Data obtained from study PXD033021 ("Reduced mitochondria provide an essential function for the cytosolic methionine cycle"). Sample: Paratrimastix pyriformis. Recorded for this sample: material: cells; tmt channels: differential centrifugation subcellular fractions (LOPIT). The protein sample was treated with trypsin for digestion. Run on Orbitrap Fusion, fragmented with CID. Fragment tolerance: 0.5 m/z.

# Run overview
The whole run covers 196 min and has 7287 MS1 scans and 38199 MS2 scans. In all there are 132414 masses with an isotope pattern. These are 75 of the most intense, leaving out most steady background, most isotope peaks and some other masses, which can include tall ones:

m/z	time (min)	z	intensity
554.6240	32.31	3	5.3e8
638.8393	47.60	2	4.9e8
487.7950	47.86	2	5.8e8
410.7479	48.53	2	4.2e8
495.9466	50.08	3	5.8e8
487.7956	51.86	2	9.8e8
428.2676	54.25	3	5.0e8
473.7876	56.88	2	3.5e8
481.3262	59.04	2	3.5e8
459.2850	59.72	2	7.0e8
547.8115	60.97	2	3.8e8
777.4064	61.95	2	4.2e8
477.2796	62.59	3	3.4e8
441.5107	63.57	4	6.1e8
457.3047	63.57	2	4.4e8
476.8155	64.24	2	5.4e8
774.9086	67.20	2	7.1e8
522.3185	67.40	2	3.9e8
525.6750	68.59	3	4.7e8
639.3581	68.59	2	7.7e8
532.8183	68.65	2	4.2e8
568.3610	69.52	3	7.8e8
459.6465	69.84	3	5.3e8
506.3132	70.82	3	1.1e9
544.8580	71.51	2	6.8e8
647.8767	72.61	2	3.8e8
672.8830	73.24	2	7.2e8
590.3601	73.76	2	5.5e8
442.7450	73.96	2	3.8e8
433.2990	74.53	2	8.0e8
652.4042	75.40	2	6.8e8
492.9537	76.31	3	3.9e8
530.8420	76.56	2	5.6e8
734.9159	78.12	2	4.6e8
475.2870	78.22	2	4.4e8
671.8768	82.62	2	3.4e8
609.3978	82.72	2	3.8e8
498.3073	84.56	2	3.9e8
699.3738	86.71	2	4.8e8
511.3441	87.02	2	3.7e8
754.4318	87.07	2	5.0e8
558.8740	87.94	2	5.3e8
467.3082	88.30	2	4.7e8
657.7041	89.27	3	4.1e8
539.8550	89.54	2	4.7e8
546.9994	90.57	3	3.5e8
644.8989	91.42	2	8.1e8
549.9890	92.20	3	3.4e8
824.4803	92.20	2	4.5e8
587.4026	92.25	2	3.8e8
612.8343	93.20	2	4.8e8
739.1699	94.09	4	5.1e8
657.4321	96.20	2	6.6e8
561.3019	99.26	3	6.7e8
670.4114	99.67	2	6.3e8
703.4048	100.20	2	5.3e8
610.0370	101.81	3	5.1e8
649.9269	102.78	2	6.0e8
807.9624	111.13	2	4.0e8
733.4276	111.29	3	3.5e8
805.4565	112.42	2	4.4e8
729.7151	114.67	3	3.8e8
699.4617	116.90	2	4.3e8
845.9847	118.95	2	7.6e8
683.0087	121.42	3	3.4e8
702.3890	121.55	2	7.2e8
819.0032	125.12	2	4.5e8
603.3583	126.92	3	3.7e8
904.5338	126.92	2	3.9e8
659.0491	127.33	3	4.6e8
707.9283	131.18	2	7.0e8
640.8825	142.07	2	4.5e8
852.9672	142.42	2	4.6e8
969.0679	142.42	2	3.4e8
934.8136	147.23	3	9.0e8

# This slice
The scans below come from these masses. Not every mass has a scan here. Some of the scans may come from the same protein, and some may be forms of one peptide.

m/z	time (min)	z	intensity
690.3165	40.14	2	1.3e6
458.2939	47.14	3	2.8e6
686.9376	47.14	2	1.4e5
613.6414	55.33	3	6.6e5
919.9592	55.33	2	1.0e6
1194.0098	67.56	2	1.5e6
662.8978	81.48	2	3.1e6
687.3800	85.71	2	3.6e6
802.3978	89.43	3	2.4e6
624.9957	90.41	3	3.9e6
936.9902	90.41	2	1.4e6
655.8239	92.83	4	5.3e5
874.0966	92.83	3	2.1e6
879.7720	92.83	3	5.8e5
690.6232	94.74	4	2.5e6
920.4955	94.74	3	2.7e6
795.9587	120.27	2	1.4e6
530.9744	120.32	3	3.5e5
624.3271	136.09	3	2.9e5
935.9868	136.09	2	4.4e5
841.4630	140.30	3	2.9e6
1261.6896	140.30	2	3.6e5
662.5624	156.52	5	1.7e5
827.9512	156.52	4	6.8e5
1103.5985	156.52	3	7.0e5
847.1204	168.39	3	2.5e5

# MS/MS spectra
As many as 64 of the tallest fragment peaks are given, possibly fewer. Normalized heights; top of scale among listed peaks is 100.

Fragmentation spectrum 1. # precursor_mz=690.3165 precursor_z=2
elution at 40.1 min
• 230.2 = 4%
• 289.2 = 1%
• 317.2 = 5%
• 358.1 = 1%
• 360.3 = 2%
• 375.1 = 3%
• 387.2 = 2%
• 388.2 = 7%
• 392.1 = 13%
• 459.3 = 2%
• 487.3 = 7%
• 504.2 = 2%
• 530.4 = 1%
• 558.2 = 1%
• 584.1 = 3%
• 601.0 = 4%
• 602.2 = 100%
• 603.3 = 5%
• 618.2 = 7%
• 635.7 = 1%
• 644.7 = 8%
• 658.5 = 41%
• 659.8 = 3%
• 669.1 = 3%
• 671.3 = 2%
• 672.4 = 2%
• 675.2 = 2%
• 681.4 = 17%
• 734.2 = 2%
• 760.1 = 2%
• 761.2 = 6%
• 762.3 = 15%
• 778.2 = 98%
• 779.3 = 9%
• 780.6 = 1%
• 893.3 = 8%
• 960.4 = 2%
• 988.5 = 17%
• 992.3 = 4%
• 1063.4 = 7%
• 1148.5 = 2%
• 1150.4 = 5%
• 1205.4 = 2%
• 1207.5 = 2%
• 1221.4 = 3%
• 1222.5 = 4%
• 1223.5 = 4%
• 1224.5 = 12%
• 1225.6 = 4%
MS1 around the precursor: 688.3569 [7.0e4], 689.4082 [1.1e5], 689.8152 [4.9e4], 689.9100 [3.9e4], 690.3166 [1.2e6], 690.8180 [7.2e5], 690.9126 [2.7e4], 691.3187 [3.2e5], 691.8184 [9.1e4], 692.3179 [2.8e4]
Suggested sequence: (+229.16)-SAVDC(+57.02)PEC(+57.02)GR
P(correct): 99%
Explained peaks:
  289.2 a1
  317.2 b1
  375.1 y3-NH3
  388.2 b2
  392.1 y3
  459.3 a3
  487.3 b3
  602.2 b4
  603.3 b4 M+1
  618.2 y5
  681.4 prec-H2O 2+
  761.2 y6-NH3
  762.3 b5
  778.2 y6
  779.3 y6 M+1
  893.3 y7
  988.5 b7
  992.3 y8
  1063.4 y9
  1148.5 b8

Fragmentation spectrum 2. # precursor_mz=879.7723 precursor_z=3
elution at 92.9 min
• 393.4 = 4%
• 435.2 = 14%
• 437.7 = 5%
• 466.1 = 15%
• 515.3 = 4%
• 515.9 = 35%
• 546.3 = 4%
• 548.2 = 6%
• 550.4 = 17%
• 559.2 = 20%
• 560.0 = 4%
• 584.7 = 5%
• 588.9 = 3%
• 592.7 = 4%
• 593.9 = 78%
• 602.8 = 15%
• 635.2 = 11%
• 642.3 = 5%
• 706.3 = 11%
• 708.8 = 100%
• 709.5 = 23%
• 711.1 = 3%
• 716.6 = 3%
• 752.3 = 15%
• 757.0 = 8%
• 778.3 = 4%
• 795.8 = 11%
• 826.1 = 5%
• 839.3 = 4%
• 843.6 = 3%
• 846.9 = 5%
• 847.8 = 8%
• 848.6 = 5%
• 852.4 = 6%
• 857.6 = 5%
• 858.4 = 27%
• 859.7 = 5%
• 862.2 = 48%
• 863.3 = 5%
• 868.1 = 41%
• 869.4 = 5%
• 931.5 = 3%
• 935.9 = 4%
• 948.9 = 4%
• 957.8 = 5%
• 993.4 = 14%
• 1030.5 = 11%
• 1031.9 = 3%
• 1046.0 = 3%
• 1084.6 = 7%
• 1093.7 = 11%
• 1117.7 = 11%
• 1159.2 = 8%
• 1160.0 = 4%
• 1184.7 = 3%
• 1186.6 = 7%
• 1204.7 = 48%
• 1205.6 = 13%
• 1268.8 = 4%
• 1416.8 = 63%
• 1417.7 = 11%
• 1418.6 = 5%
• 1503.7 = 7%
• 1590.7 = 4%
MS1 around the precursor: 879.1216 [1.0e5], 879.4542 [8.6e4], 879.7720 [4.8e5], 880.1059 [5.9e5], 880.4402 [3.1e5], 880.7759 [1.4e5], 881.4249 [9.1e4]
Suggested sequence: (+229.16)-ASTAATAAGVSSPPGGDDTAASLM(+15.99)ER at M+1
P(correct): 35%
Alternative assignments: (+229.16)-ASTAATAAGVSSPP(+15.99)GGDDTAASLMER at M+1 (20%)
The fragments leave the site open.
Explained peaks (top candidate):
  515.9 b10 2+
  546.3 y4-H2O
  602.8 b12 2+
  642.3 b13-H2O 2+
  757.0 b16 2+
  931.5 b9
  993.4 b21 2+
  1084.6 b23-H2O 2+
  1093.7 b23 2+
  1117.7 b11
  1186.6 b12-H2O
  1204.7 b12
  1205.6 b12 M+1

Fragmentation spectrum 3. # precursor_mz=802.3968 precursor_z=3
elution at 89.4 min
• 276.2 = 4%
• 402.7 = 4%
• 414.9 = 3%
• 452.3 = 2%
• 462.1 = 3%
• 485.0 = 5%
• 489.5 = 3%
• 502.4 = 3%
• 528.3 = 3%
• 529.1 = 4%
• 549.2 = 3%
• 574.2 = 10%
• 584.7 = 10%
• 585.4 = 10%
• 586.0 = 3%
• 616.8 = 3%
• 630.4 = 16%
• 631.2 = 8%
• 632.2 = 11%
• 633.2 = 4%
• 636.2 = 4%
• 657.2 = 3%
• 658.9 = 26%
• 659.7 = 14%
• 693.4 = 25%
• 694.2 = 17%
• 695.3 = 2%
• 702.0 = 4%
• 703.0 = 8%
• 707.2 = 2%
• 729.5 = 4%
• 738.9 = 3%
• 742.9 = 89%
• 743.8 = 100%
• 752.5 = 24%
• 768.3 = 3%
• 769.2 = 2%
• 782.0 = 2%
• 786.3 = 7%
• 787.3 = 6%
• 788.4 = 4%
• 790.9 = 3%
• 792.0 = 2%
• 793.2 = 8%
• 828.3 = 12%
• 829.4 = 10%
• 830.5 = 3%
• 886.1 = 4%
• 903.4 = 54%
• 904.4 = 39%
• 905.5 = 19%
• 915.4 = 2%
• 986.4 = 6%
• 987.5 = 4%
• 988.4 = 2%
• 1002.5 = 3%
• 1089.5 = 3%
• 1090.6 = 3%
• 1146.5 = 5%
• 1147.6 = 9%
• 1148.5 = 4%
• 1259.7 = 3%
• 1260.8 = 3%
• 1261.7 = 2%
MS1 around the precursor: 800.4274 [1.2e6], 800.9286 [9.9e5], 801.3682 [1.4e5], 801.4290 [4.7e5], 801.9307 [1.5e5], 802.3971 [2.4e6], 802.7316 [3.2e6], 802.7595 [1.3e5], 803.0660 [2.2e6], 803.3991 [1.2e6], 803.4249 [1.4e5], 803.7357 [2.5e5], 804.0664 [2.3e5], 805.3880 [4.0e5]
Suggested sequence: (+229.16)-QGGC(+57.02)PVSAC(+57.02)IGSVVPASSGETR
P(correct): 99%
Explained peaks:
  276.2 y2
  462.1 y4
  549.2 y5
  574.2 y12 2+ or b9 2+
  630.4 y13 2+
  632.2 b4
  633.2 b4 M+1
  636.2 y6
  658.9 b11 2+
  693.4 b12-H2O 2+
  707.2 y7
  729.5 b5
  742.9 b13-H2O 2+
  786.3 y8-H2O
  828.3 b6
  903.4 y9
  904.4 y9 M+1
  915.4 b7
  986.4 b8
  987.5 b8 M+1
  1002.5 y10
  1089.5 y11

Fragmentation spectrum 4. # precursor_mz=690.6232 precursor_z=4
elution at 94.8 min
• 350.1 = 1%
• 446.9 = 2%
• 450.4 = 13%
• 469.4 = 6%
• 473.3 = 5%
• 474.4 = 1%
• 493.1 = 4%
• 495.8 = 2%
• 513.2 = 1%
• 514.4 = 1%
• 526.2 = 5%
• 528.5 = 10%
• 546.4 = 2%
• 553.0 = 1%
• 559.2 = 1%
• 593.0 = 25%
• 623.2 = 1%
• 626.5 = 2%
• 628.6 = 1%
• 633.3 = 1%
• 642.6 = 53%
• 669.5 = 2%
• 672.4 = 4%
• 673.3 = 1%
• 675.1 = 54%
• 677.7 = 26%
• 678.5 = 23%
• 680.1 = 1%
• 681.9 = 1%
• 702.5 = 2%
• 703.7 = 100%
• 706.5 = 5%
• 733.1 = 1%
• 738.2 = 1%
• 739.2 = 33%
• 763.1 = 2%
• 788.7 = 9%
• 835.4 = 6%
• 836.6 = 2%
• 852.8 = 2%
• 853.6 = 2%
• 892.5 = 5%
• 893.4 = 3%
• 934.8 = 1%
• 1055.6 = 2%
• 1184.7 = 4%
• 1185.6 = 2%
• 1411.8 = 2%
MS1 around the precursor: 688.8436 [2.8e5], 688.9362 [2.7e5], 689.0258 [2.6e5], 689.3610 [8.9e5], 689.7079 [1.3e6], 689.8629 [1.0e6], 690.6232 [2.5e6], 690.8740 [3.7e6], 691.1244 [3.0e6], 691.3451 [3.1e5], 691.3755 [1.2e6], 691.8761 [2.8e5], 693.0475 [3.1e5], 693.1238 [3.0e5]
Suggested sequence: (+229.16)-ETVLYGYEVAGPC(+57.02)TC(+57.02)K(+229.16)PK(+229.16)
P(correct): 99%
Explained peaks:
  473.3 y2
  474.4 y2 M+1
  493.1 y9 3+
  495.8 y4 2+
  526.2 y10 3+
  528.5 b7 2+
  546.4 y5 2+
  593.0 b8 2+
  626.5 y6 2+
  642.6 b9 2+ or y13 3+
  672.4 b4
  673.3 b4 M+1
  675.1 y7 2+
  677.7 b10 2+
  703.7 y8 2+
  706.5 b11 2+
  739.2 y9 2+
  788.7 y10 2+
  835.4 b5
  836.6 b5 M+1
  852.8 y11 2+
  892.5 b6
  893.4 b6 M+1
  1055.6 b7
  1184.7 b8
  1185.6 b8 M+1

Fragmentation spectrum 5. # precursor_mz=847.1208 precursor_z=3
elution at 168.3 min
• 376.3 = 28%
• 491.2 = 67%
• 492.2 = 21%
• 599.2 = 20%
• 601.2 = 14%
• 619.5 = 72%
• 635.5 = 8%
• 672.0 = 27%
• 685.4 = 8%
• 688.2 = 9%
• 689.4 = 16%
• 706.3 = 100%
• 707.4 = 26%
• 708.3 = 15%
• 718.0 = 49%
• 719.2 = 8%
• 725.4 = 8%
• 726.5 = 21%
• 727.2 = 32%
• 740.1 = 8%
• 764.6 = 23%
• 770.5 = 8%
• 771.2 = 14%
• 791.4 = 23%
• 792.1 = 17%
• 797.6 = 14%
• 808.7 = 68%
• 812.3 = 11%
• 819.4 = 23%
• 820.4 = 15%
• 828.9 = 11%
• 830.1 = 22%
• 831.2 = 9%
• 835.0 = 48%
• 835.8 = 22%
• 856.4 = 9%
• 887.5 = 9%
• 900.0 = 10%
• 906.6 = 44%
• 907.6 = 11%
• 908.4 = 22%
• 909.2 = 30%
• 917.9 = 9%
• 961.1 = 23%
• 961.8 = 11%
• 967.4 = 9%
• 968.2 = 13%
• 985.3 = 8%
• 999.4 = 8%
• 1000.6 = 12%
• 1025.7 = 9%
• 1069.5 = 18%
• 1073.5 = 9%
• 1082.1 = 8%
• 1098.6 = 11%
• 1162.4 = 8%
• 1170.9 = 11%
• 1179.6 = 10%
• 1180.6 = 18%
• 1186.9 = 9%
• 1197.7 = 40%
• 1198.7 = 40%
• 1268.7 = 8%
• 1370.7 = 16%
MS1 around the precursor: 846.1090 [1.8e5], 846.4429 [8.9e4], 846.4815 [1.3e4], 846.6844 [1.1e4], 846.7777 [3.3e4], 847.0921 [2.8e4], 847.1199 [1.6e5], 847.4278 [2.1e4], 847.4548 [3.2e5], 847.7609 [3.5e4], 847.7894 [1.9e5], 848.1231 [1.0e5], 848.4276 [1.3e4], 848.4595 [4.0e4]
Suggested sequence: NSTAQQLLELVATTYSLSQDK(+229.16)
P(correct): 99%
Explained peaks:
  376.3 y1
  491.2 y2
  492.2 y2 M+1
  599.2 b11 2+
  619.5 y3
  672.0 y10 2+
  685.4 b13 2+
  689.4 y4-NH3
  706.3 y4
  707.4 y4 M+1
  725.4 b7-H2O
  727.2 b14-H2O 2+
  808.7 b15-H2O 2+
  819.4 y5
  820.4 y5 M+1
  856.4 b8
  906.6 y6
  907.6 y6 M+1
  961.1 b18 2+
  985.3 b9
  1069.5 y7
  1098.6 b10
  1170.9 y8
  1197.7 b11
  1268.7 b12

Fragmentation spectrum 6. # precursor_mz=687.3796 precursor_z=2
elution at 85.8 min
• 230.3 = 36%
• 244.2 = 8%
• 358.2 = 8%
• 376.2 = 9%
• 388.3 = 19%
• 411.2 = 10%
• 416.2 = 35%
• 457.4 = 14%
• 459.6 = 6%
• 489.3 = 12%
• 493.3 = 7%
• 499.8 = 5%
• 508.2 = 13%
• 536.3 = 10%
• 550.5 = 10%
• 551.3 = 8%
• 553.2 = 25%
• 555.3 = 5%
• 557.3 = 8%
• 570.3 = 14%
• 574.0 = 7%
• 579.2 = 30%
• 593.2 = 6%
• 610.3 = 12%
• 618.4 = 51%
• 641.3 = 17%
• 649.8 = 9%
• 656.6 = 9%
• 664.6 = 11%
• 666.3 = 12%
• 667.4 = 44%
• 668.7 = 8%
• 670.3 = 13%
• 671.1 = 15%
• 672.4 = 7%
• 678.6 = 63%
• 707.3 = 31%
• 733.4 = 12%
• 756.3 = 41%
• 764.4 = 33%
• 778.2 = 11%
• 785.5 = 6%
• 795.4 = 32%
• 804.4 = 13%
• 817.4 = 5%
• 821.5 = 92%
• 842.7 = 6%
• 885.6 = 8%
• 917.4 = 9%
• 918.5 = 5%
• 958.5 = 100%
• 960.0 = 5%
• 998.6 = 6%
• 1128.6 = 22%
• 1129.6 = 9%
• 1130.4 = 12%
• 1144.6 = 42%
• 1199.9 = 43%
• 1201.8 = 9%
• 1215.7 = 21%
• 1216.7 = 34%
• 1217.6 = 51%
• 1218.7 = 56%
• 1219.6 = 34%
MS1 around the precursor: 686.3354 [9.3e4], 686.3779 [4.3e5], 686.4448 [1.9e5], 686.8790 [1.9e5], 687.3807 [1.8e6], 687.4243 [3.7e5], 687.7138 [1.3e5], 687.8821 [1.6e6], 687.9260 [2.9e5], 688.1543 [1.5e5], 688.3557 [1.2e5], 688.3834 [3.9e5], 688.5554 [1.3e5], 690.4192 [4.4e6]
Suggested sequence: (+229.16)-WYQGGPPIAR
P(correct): 99%
Explained peaks:
  388.3 a1
  416.2 b1
  536.3 y5-NH3
  553.2 y5
  579.2 b2
  593.2 y6-NH3
  610.3 y6
  667.4 y7
  678.6 prec-H2O 2+
  707.3 b3
  764.4 b4
  795.4 y8
  804.4 b5-NH3
  821.5 b5
  958.5 y9
  1128.6 b8
  1129.6 b8 M+1

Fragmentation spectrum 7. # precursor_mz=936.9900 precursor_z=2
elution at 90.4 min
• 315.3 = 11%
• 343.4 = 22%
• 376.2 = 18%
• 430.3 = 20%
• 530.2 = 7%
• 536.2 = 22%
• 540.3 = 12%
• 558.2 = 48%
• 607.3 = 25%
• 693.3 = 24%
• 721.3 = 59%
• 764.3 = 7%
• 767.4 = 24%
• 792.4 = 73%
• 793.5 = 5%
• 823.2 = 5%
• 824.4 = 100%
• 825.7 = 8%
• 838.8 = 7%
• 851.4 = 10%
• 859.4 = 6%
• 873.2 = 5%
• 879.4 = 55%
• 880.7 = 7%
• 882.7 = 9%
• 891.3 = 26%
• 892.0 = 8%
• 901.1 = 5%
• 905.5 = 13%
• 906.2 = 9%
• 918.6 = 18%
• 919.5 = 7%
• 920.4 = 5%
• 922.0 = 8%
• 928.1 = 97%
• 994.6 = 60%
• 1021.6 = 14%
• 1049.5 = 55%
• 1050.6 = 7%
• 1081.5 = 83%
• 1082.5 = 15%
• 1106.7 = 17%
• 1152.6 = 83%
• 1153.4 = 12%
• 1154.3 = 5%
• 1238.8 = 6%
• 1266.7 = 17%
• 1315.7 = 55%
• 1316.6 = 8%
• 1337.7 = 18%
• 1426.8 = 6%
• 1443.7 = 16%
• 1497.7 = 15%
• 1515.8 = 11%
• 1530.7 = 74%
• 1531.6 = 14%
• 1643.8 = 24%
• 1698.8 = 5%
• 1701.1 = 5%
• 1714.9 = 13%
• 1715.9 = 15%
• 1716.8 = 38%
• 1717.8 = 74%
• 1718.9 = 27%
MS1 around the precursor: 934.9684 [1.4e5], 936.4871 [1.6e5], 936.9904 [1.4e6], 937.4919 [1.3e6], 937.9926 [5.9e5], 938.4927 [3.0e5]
Suggested sequence: (+229.16)-LSQYASGLGC(+57.02)AC(+57.02)K(+229.16)
P(correct): 99%
Explained peaks:
  315.3 a1
  343.4 b1
  376.2 y1
  430.3 b2
  530.2 a3
  536.2 y2
  540.3 b3-H2O
  558.2 b3
  607.3 y3
  693.3 a4
  721.3 b4
  764.3 a5
  767.4 y4
  792.4 b5
  793.5 b5 M+1
  824.4 y5
  851.4 a6
  879.4 b6
  918.6 b7-H2O
  928.1 prec-H2O 2+
  994.6 y7
  1021.6 a8
  1049.5 b8
  1050.6 b8 M+1
  1081.5 y8
  1082.5 y8 M+1
  1106.7 b9
  1152.6 y9
  1153.4 y9 M+1
  1238.8 a10
  1266.7 b10
  1315.7 y10
  1316.6 y10 M+1
  1337.7 b11
  1426.8 y11-NH3
  1443.7 y11
  1497.7 b12
  1530.7 y12
  1531.6 y12 M+1

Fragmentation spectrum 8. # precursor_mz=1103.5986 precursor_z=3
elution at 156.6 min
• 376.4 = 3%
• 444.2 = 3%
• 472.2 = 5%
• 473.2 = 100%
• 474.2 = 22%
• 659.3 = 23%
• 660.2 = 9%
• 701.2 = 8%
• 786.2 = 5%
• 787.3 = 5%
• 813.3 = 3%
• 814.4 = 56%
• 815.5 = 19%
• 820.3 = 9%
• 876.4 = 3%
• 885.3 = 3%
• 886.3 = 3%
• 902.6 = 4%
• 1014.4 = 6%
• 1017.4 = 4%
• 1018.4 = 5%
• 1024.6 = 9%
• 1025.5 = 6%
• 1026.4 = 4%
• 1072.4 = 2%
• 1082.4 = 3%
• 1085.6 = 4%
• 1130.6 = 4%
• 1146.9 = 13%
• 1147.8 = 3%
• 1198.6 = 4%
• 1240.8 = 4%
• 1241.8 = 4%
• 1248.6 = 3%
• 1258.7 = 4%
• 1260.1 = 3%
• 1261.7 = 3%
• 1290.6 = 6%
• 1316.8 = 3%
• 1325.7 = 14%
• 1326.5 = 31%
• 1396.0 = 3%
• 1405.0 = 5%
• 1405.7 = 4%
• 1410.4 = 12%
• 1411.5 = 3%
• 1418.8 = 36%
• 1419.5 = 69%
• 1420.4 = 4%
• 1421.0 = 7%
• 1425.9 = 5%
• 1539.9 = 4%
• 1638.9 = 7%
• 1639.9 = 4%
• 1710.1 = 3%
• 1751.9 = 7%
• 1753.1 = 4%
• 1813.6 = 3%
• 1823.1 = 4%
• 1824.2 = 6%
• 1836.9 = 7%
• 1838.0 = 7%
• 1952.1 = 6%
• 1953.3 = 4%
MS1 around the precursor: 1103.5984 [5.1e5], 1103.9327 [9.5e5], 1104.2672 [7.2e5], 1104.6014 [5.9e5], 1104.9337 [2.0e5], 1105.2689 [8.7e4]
Suggested sequence: (+229.16)-TIQEIPITDGQNVLAEVQLDDGAWPK(+229.16)
P(correct): 99%
Explained peaks:
  444.2 b2
  473.2 y2
  474.2 y2 M+1
  659.3 y3
  660.2 y3 M+1
  701.2 b4
  787.3 y5
  814.4 b5
  815.5 b5 M+1
  820.3 b13 2+
  1017.4 y7
  1024.6 b7
  1025.5 b7 M+1
  1130.6 y8
  1146.9 b19 2+
  1248.6 y21 2+
  1258.7 y9
  1261.7 b21 2+
  1316.8 b23-H2O 2+
  1325.7 b23 2+
  1418.8 b24 2+
  1638.9 b13
  1639.9 b13 M+1
  1751.9 b14
  1823.1 b15
  1952.1 b16
  1953.3 b16 M+1

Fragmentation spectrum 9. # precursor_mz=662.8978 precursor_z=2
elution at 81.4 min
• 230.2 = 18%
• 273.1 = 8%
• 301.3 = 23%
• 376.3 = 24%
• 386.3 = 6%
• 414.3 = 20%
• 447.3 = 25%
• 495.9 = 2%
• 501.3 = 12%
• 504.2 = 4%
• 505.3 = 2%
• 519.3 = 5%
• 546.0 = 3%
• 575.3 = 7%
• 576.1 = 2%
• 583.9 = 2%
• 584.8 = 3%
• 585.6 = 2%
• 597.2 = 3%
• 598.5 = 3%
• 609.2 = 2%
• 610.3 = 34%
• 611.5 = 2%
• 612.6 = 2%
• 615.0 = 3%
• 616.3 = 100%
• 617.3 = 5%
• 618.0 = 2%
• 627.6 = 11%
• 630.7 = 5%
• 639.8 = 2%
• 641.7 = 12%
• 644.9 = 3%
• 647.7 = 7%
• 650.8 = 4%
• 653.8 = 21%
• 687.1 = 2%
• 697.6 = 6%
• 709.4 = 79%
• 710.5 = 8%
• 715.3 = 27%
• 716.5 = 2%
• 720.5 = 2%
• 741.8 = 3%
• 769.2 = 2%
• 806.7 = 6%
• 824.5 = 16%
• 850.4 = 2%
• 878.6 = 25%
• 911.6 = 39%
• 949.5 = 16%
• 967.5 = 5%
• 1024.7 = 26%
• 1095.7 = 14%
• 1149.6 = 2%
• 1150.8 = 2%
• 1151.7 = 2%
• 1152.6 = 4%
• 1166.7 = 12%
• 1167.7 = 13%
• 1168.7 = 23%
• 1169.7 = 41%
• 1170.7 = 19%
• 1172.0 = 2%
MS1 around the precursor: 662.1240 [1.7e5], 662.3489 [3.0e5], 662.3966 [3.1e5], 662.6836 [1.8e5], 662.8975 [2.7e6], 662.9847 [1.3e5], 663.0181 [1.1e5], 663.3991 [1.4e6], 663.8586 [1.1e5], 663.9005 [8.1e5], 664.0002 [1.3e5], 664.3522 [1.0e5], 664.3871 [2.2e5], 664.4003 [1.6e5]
Suggested sequence: (+229.16)-ALSDVYAK(+229.16)
P(correct): 99%
Explained peaks:
  273.1 a1
  301.3 b1
  376.3 y1
  386.3 a2
  414.3 b2
  447.3 y2
  501.3 b3
  610.3 y3
  611.5 y3 M+1
  616.3 b4
  617.3 b4 M+1
  653.8 prec-H2O 2+
  709.4 y4
  710.5 y4 M+1
  715.3 b5
  824.5 y5
  911.6 y6
  949.5 b7
  1024.7 y7

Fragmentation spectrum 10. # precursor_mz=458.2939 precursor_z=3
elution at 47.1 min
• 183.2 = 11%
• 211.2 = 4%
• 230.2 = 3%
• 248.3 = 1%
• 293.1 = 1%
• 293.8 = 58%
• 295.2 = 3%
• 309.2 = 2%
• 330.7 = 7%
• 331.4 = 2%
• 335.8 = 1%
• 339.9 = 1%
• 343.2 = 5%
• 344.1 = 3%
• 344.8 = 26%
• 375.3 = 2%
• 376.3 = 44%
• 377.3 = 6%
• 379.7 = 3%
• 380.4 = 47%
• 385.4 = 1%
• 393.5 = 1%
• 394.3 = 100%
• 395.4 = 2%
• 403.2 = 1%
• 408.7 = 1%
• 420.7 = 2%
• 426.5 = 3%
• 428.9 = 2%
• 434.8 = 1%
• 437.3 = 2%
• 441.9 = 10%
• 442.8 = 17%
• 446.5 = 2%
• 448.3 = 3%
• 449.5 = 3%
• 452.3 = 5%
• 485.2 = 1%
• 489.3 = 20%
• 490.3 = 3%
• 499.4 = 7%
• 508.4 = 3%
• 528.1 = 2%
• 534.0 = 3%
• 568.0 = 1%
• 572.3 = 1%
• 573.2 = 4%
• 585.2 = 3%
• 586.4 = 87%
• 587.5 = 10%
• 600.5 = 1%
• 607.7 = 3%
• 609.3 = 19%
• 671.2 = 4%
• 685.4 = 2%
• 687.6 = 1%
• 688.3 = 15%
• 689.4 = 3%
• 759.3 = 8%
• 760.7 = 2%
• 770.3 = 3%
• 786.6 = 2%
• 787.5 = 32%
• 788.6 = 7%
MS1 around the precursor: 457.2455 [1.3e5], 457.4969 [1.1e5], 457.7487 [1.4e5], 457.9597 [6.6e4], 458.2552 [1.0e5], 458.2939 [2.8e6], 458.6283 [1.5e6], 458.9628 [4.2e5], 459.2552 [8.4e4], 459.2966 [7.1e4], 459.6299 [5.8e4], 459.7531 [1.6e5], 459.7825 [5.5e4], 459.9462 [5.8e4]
Suggested sequence: (+229.16)-RGSSAVPIK(+229.16)
P(correct): 99%
Explained peaks:
  293.8 y3 2+
  309.2 b4 2+
  343.2 y4 2+
  344.8 b5 2+
  376.3 y1
  377.3 y1 M+1
  394.3 b6 2+
  442.8 b7 2+
  489.3 y2
  499.4 b8 2+
  586.4 y3
  587.5 y3 M+1
  688.3 b5
  689.4 b5 M+1
  787.5 b6
  788.6 b6 M+1

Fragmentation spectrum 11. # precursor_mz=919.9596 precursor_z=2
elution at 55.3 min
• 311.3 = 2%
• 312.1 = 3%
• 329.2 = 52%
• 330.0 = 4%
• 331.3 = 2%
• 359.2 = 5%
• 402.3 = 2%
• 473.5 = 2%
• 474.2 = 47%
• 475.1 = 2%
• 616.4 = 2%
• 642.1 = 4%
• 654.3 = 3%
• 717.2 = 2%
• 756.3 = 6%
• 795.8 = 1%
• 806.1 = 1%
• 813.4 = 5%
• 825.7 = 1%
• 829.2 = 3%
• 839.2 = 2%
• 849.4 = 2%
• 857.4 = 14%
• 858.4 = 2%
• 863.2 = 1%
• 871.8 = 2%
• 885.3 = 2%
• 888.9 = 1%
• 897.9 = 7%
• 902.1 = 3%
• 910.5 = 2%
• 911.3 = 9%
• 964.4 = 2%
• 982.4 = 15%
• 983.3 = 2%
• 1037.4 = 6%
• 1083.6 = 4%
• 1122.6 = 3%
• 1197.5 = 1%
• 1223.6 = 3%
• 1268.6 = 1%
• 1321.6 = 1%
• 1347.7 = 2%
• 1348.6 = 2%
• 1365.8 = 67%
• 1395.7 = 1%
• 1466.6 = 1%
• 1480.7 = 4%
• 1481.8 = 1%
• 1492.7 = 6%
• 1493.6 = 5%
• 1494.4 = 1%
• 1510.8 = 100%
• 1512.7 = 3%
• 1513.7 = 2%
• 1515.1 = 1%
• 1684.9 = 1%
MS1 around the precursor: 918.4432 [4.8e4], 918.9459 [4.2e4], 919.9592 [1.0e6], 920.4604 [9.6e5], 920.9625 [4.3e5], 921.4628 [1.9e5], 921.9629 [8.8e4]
Suggested sequence: (+229.16)-EDPANTPPATATDPGR
P(correct): 99%
Explained peaks:
  312.1 y3-NH3
  329.2 y3
  331.3 a1
  359.2 b1
  474.2 b2
  475.1 b2 M+1
  642.1 b4
  756.3 b5
  829.2 a6
  839.2 b6-H2O
  857.4 b6
  858.4 b6 M+1
  911.3 prec-H2O 2+
  982.4 y10
  983.3 y10 M+1
  1083.6 y11
  1122.6 b9
  1223.6 b10
  1348.6 y14-NH3
  1365.8 y14
  1395.7 b12
  1480.7 y15
  1481.8 y15 M+1
  1492.7 b13-H2O
  1510.8 b13

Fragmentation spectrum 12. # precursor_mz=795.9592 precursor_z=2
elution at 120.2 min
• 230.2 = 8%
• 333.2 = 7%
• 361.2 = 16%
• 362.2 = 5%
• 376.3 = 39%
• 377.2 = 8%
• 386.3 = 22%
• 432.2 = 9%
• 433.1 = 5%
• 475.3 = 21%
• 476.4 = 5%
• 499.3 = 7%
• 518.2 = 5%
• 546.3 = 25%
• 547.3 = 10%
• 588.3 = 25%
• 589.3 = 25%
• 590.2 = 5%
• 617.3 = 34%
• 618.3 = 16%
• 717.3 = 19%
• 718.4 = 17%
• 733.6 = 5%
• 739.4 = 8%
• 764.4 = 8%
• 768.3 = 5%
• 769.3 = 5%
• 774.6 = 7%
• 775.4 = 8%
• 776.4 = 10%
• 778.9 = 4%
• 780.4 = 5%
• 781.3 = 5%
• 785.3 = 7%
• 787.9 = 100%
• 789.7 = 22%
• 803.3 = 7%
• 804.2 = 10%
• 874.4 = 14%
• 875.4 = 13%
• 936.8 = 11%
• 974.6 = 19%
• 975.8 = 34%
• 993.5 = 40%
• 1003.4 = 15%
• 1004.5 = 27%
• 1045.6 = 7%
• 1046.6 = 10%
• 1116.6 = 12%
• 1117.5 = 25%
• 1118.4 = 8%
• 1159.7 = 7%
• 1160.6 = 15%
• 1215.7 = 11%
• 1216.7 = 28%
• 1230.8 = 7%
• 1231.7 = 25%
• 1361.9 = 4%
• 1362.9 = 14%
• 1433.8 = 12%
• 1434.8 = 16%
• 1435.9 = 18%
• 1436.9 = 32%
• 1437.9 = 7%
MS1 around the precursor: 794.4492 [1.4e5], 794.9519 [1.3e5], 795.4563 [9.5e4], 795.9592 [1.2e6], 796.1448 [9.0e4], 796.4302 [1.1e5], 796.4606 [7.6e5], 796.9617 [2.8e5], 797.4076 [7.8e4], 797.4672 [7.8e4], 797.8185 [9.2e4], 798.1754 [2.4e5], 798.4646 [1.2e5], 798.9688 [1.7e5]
Suggested sequence: (+229.16)-MANAWAELVK(+229.16)
P(correct): 99%
Explained peaks:
  333.2 a1
  361.2 b1
  362.2 b1 M+1
  376.3 y1
  377.2 y1 M+1
  432.2 b2
  475.3 y2
  476.4 y2 M+1
  518.2 a3
  546.3 b3
  547.3 b3 M+1
  588.3 y3
  617.3 b4
  618.3 b4 M+1
  717.3 y4
  775.4 a5
  785.3 b5-H2O
  787.9 prec-NH3 2+
  803.3 b5
  874.4 b6
  974.6 y6
  1003.4 b7
  1045.6 y7
  1116.6 b8
  1159.7 y8
  1215.7 b9
  1230.8 y9

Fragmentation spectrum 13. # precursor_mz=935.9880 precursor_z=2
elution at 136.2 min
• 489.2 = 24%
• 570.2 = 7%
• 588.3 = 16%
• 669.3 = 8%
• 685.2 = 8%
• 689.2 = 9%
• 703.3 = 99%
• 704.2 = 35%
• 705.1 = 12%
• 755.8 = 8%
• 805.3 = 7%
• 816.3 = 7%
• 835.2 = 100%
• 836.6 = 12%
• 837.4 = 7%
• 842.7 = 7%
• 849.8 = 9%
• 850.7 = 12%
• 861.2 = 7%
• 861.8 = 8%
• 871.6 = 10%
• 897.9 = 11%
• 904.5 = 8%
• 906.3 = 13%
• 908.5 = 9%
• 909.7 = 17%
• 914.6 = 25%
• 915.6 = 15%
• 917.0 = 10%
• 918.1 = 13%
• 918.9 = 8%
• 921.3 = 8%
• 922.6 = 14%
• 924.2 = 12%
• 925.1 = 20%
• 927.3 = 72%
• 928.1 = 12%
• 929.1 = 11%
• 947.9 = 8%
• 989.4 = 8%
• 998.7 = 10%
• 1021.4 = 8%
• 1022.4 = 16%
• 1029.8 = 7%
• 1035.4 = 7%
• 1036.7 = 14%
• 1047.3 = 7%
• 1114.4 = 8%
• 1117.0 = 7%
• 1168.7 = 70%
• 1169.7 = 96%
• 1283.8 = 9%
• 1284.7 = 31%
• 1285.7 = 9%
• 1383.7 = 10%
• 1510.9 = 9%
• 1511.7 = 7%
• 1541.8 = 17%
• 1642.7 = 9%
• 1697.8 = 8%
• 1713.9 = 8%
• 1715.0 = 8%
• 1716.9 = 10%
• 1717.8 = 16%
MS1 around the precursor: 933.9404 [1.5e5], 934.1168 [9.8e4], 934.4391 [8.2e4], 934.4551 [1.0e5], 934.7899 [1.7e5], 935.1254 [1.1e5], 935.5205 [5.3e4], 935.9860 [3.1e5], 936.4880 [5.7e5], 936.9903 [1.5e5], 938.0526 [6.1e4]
Suggested sequence: (+229.16)-TGTVDFGQFSQLWR
P(correct): 99%
Explained peaks:
  489.2 b3
  570.2 b4-H2O
  588.3 b4
  685.2 b5-H2O
  689.2 y5
  703.3 b5
  704.2 b5 M+1
  836.6 y6
  837.4 y6 M+1
  850.7 b6
  927.3 prec-H2O 2+
  1021.4 y8
  1035.4 b8
  1168.7 y9
  1283.8 y10
  1510.9 b12

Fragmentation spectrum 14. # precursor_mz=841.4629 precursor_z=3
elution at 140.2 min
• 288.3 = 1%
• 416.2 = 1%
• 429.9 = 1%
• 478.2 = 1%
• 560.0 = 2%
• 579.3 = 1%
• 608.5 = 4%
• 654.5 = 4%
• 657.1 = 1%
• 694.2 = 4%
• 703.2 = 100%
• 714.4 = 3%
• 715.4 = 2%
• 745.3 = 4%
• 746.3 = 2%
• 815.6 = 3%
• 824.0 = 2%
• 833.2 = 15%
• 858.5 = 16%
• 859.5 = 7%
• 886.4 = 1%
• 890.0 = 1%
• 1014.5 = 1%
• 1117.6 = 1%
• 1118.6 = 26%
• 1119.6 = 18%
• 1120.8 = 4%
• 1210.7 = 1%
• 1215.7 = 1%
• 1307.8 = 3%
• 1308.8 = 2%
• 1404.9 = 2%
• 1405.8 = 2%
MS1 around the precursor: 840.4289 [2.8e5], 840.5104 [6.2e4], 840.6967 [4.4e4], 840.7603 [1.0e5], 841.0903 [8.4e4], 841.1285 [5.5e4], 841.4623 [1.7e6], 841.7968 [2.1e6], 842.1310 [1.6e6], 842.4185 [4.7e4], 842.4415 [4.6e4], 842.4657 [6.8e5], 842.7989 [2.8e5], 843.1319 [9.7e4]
Suggested sequence: (+229.16)-ADETVIPYPPPVGAATPLTDLR
P(correct): 99%
Explained peaks:
  608.5 b9 2+
  654.5 y13 2+
  694.2 y14-H2O 2+
  703.2 y14 2+
  714.4 y6
  715.4 y6 M+1
  745.3 b5
  746.3 b5 M+1
  815.6 y7
  833.2 y16 2+
  858.5 b6
  859.5 b6 M+1
  1118.6 b8
  1119.6 b8 M+1
  1210.7 y12
  1215.7 b9
  1307.8 y13
  1308.8 y13 M+1
  1404.9 y14
  1405.8 y14 M+1

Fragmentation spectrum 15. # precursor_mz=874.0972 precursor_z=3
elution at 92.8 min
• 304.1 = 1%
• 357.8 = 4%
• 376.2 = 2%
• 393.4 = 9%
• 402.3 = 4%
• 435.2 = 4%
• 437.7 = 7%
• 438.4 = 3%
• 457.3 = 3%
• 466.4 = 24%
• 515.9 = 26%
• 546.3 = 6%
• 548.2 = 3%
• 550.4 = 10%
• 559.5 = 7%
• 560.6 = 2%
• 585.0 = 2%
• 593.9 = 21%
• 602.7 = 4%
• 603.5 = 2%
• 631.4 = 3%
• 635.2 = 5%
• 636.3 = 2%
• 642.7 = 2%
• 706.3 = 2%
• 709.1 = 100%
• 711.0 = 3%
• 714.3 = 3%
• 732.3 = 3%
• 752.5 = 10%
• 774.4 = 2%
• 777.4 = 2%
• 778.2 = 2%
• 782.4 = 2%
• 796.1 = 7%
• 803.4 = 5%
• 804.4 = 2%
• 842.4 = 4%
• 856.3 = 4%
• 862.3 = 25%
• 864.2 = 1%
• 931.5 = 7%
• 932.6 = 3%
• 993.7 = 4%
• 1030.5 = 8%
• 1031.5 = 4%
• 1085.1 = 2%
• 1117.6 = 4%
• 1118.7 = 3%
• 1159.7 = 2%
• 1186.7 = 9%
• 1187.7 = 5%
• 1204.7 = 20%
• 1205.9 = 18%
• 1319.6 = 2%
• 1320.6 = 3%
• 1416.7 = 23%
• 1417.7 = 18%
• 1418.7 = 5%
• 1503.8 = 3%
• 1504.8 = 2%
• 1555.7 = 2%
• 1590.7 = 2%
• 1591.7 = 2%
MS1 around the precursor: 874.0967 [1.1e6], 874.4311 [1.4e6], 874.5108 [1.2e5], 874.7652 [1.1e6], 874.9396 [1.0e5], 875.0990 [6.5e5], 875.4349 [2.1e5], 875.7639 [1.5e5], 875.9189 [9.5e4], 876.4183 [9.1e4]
Suggested sequence: (+229.16)-ASTAATAAGVSSPPGGDDTAASLMER
P(correct): 99%
Explained peaks:
  304.1 y2
  393.4 b7-H2O 2+
  435.2 y3
  466.4 b9 2+
  515.9 b10 2+
  548.2 y4
  550.4 b11-H2O 2+
  593.9 b12-H2O 2+
  631.4 b5
  635.2 y5
  636.3 y5 M+1
  706.3 y6
  709.1 y14 2+
  714.3 b6-H2O
  732.3 b6
  752.5 y15 2+
  777.4 y7
  796.1 y16 2+
  803.4 b7
  804.4 b7 M+1
  931.5 b9
  932.6 b9 M+1
  1030.5 b10
  1031.5 b10 M+1
  1117.6 b11
  1118.7 b11 M+1
  1186.7 b12-H2O
  1187.7 b12-H2O M+1
  1204.7 b12
  1319.6 y13
  1416.7 y14
  1417.7 y14 M+1
  1503.8 y15
  1504.8 y15 M+1
  1590.7 y16
  1591.7 y16 M+1

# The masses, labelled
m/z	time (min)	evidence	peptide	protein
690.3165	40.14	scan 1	(+229.16)-SAVDC(+57.02)PEC(+57.02)GR	ubiquitinyl hydrolase 1 (A0ABQ8UNC9)
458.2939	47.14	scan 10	(+229.16)-RGSSAVPIK(+229.16)	ubiquitinyl hydrolase 1 (A0ABQ8UNC9)
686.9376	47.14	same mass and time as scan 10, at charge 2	(+229.16)-RGSSAVPIK(+229.16)	ubiquitinyl hydrolase 1 (A0ABQ8UNC9)
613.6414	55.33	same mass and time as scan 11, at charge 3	(+229.16)-EDPANTPPATATDPGR	ubiquitinyl hydrolase 1 (A0ABQ8UNC9)
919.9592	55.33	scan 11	(+229.16)-EDPANTPPATATDPGR	ubiquitinyl hydrolase 1 (A0ABQ8UNC9)
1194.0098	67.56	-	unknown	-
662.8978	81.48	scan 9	(+229.16)-ALSDVYAK(+229.16)	Selenide (A0ABQ8UND8)
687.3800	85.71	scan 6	(+229.16)-WYQGGPPIAR	ubiquitinyl hydrolase 1 (A0ABQ8UNC9)
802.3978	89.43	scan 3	(+229.16)-QGGC(+57.02)PVSAC(+57.02)IGSVVPASSGETR	Selenide (A0ABQ8UND8)
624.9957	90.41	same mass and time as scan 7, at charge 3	(+229.16)-LSQYASGLGC(+57.02)AC(+57.02)K(+229.16)	Selenide (A0ABQ8UND8)
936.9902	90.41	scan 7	(+229.16)-LSQYASGLGC(+57.02)AC(+57.02)K(+229.16)	Selenide (A0ABQ8UND8)
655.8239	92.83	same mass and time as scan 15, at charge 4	(+229.16)-ASTAATAAGVSSPPGGDDTAASLMER	ubiquitinyl hydrolase 1 (A0ABQ8UNC9)
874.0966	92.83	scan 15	(+229.16)-ASTAATAAGVSSPPGGDDTAASLMER	ubiquitinyl hydrolase 1 (A0ABQ8UNC9)
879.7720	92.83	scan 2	(+229.16)-ASTAATAAGVSSPPGGDDTAASLM(+15.99)ER at M+1 (only a guess)	ubiquitinyl hydrolase 1 (A0ABQ8UNC9), if the peptide is right
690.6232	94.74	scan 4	(+229.16)-ETVLYGYEVAGPC(+57.02)TC(+57.02)K(+229.16)PK(+229.16)	ubiquitinyl hydrolase 1 (A0ABQ8UNC9)
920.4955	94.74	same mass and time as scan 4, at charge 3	(+229.16)-ETVLYGYEVAGPC(+57.02)TC(+57.02)K(+229.16)PK(+229.16)	ubiquitinyl hydrolase 1 (A0ABQ8UNC9)
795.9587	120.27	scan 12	(+229.16)-MANAWAELVK(+229.16)	ubiquitinyl hydrolase 1 (A0ABQ8UNC9)
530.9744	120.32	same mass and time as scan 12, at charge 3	(+229.16)-MANAWAELVK(+229.16)	ubiquitinyl hydrolase 1 (A0ABQ8UNC9)
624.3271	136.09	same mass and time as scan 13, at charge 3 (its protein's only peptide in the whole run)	(+229.16)-TGTVDFGQFSQLWR	EF-hand domain-containing protein (A0ABQ8U7M8) (rests on one peptide)
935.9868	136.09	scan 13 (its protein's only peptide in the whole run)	(+229.16)-TGTVDFGQFSQLWR	EF-hand domain-containing protein (A0ABQ8U7M8) (rests on one peptide)
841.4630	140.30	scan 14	(+229.16)-ADETVIPYPPPVGAATPLTDLR	ubiquitinyl hydrolase 1 (A0ABQ8UNC9)
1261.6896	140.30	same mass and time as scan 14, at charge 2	(+229.16)-ADETVIPYPPPVGAATPLTDLR	ubiquitinyl hydrolase 1 (A0ABQ8UNC9)
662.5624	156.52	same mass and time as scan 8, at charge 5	(+229.16)-TIQEIPITDGQNVLAEVQLDDGAWPK(+229.16)	ubiquitinyl hydrolase 1 (A0ABQ8UNC9)
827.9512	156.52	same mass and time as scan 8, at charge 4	(+229.16)-TIQEIPITDGQNVLAEVQLDDGAWPK(+229.16)	ubiquitinyl hydrolase 1 (A0ABQ8UNC9)
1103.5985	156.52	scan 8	(+229.16)-TIQEIPITDGQNVLAEVQLDDGAWPK(+229.16)	ubiquitinyl hydrolase 1 (A0ABQ8UNC9)
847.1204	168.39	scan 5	NSTAQQLLELVATTYSLSQDK(+229.16)	ubiquitinyl hydrolase 1 (A0ABQ8UNC9)

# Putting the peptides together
- Scans 1, 4, 5, 6, 8, 10, 11, 12, 14 and 15: 10 peptides of ubiquitinyl hydrolase 1 (PAPYR_5347, A0ABQ8UNC9). These scans cover residues 107-116, 158-178, 199-224, 402-411, 508-517, 547-555, 609-626 and 969-1032 of its 1055 residues. Scan 2 may belong here too.
- Scans 3, 7 and 9: 3 peptides of Selenide (PAPYR_6069, A0ABQ8UND8). These scans cover residues 43-55, 124-131 and 411-432 of its 580 residues.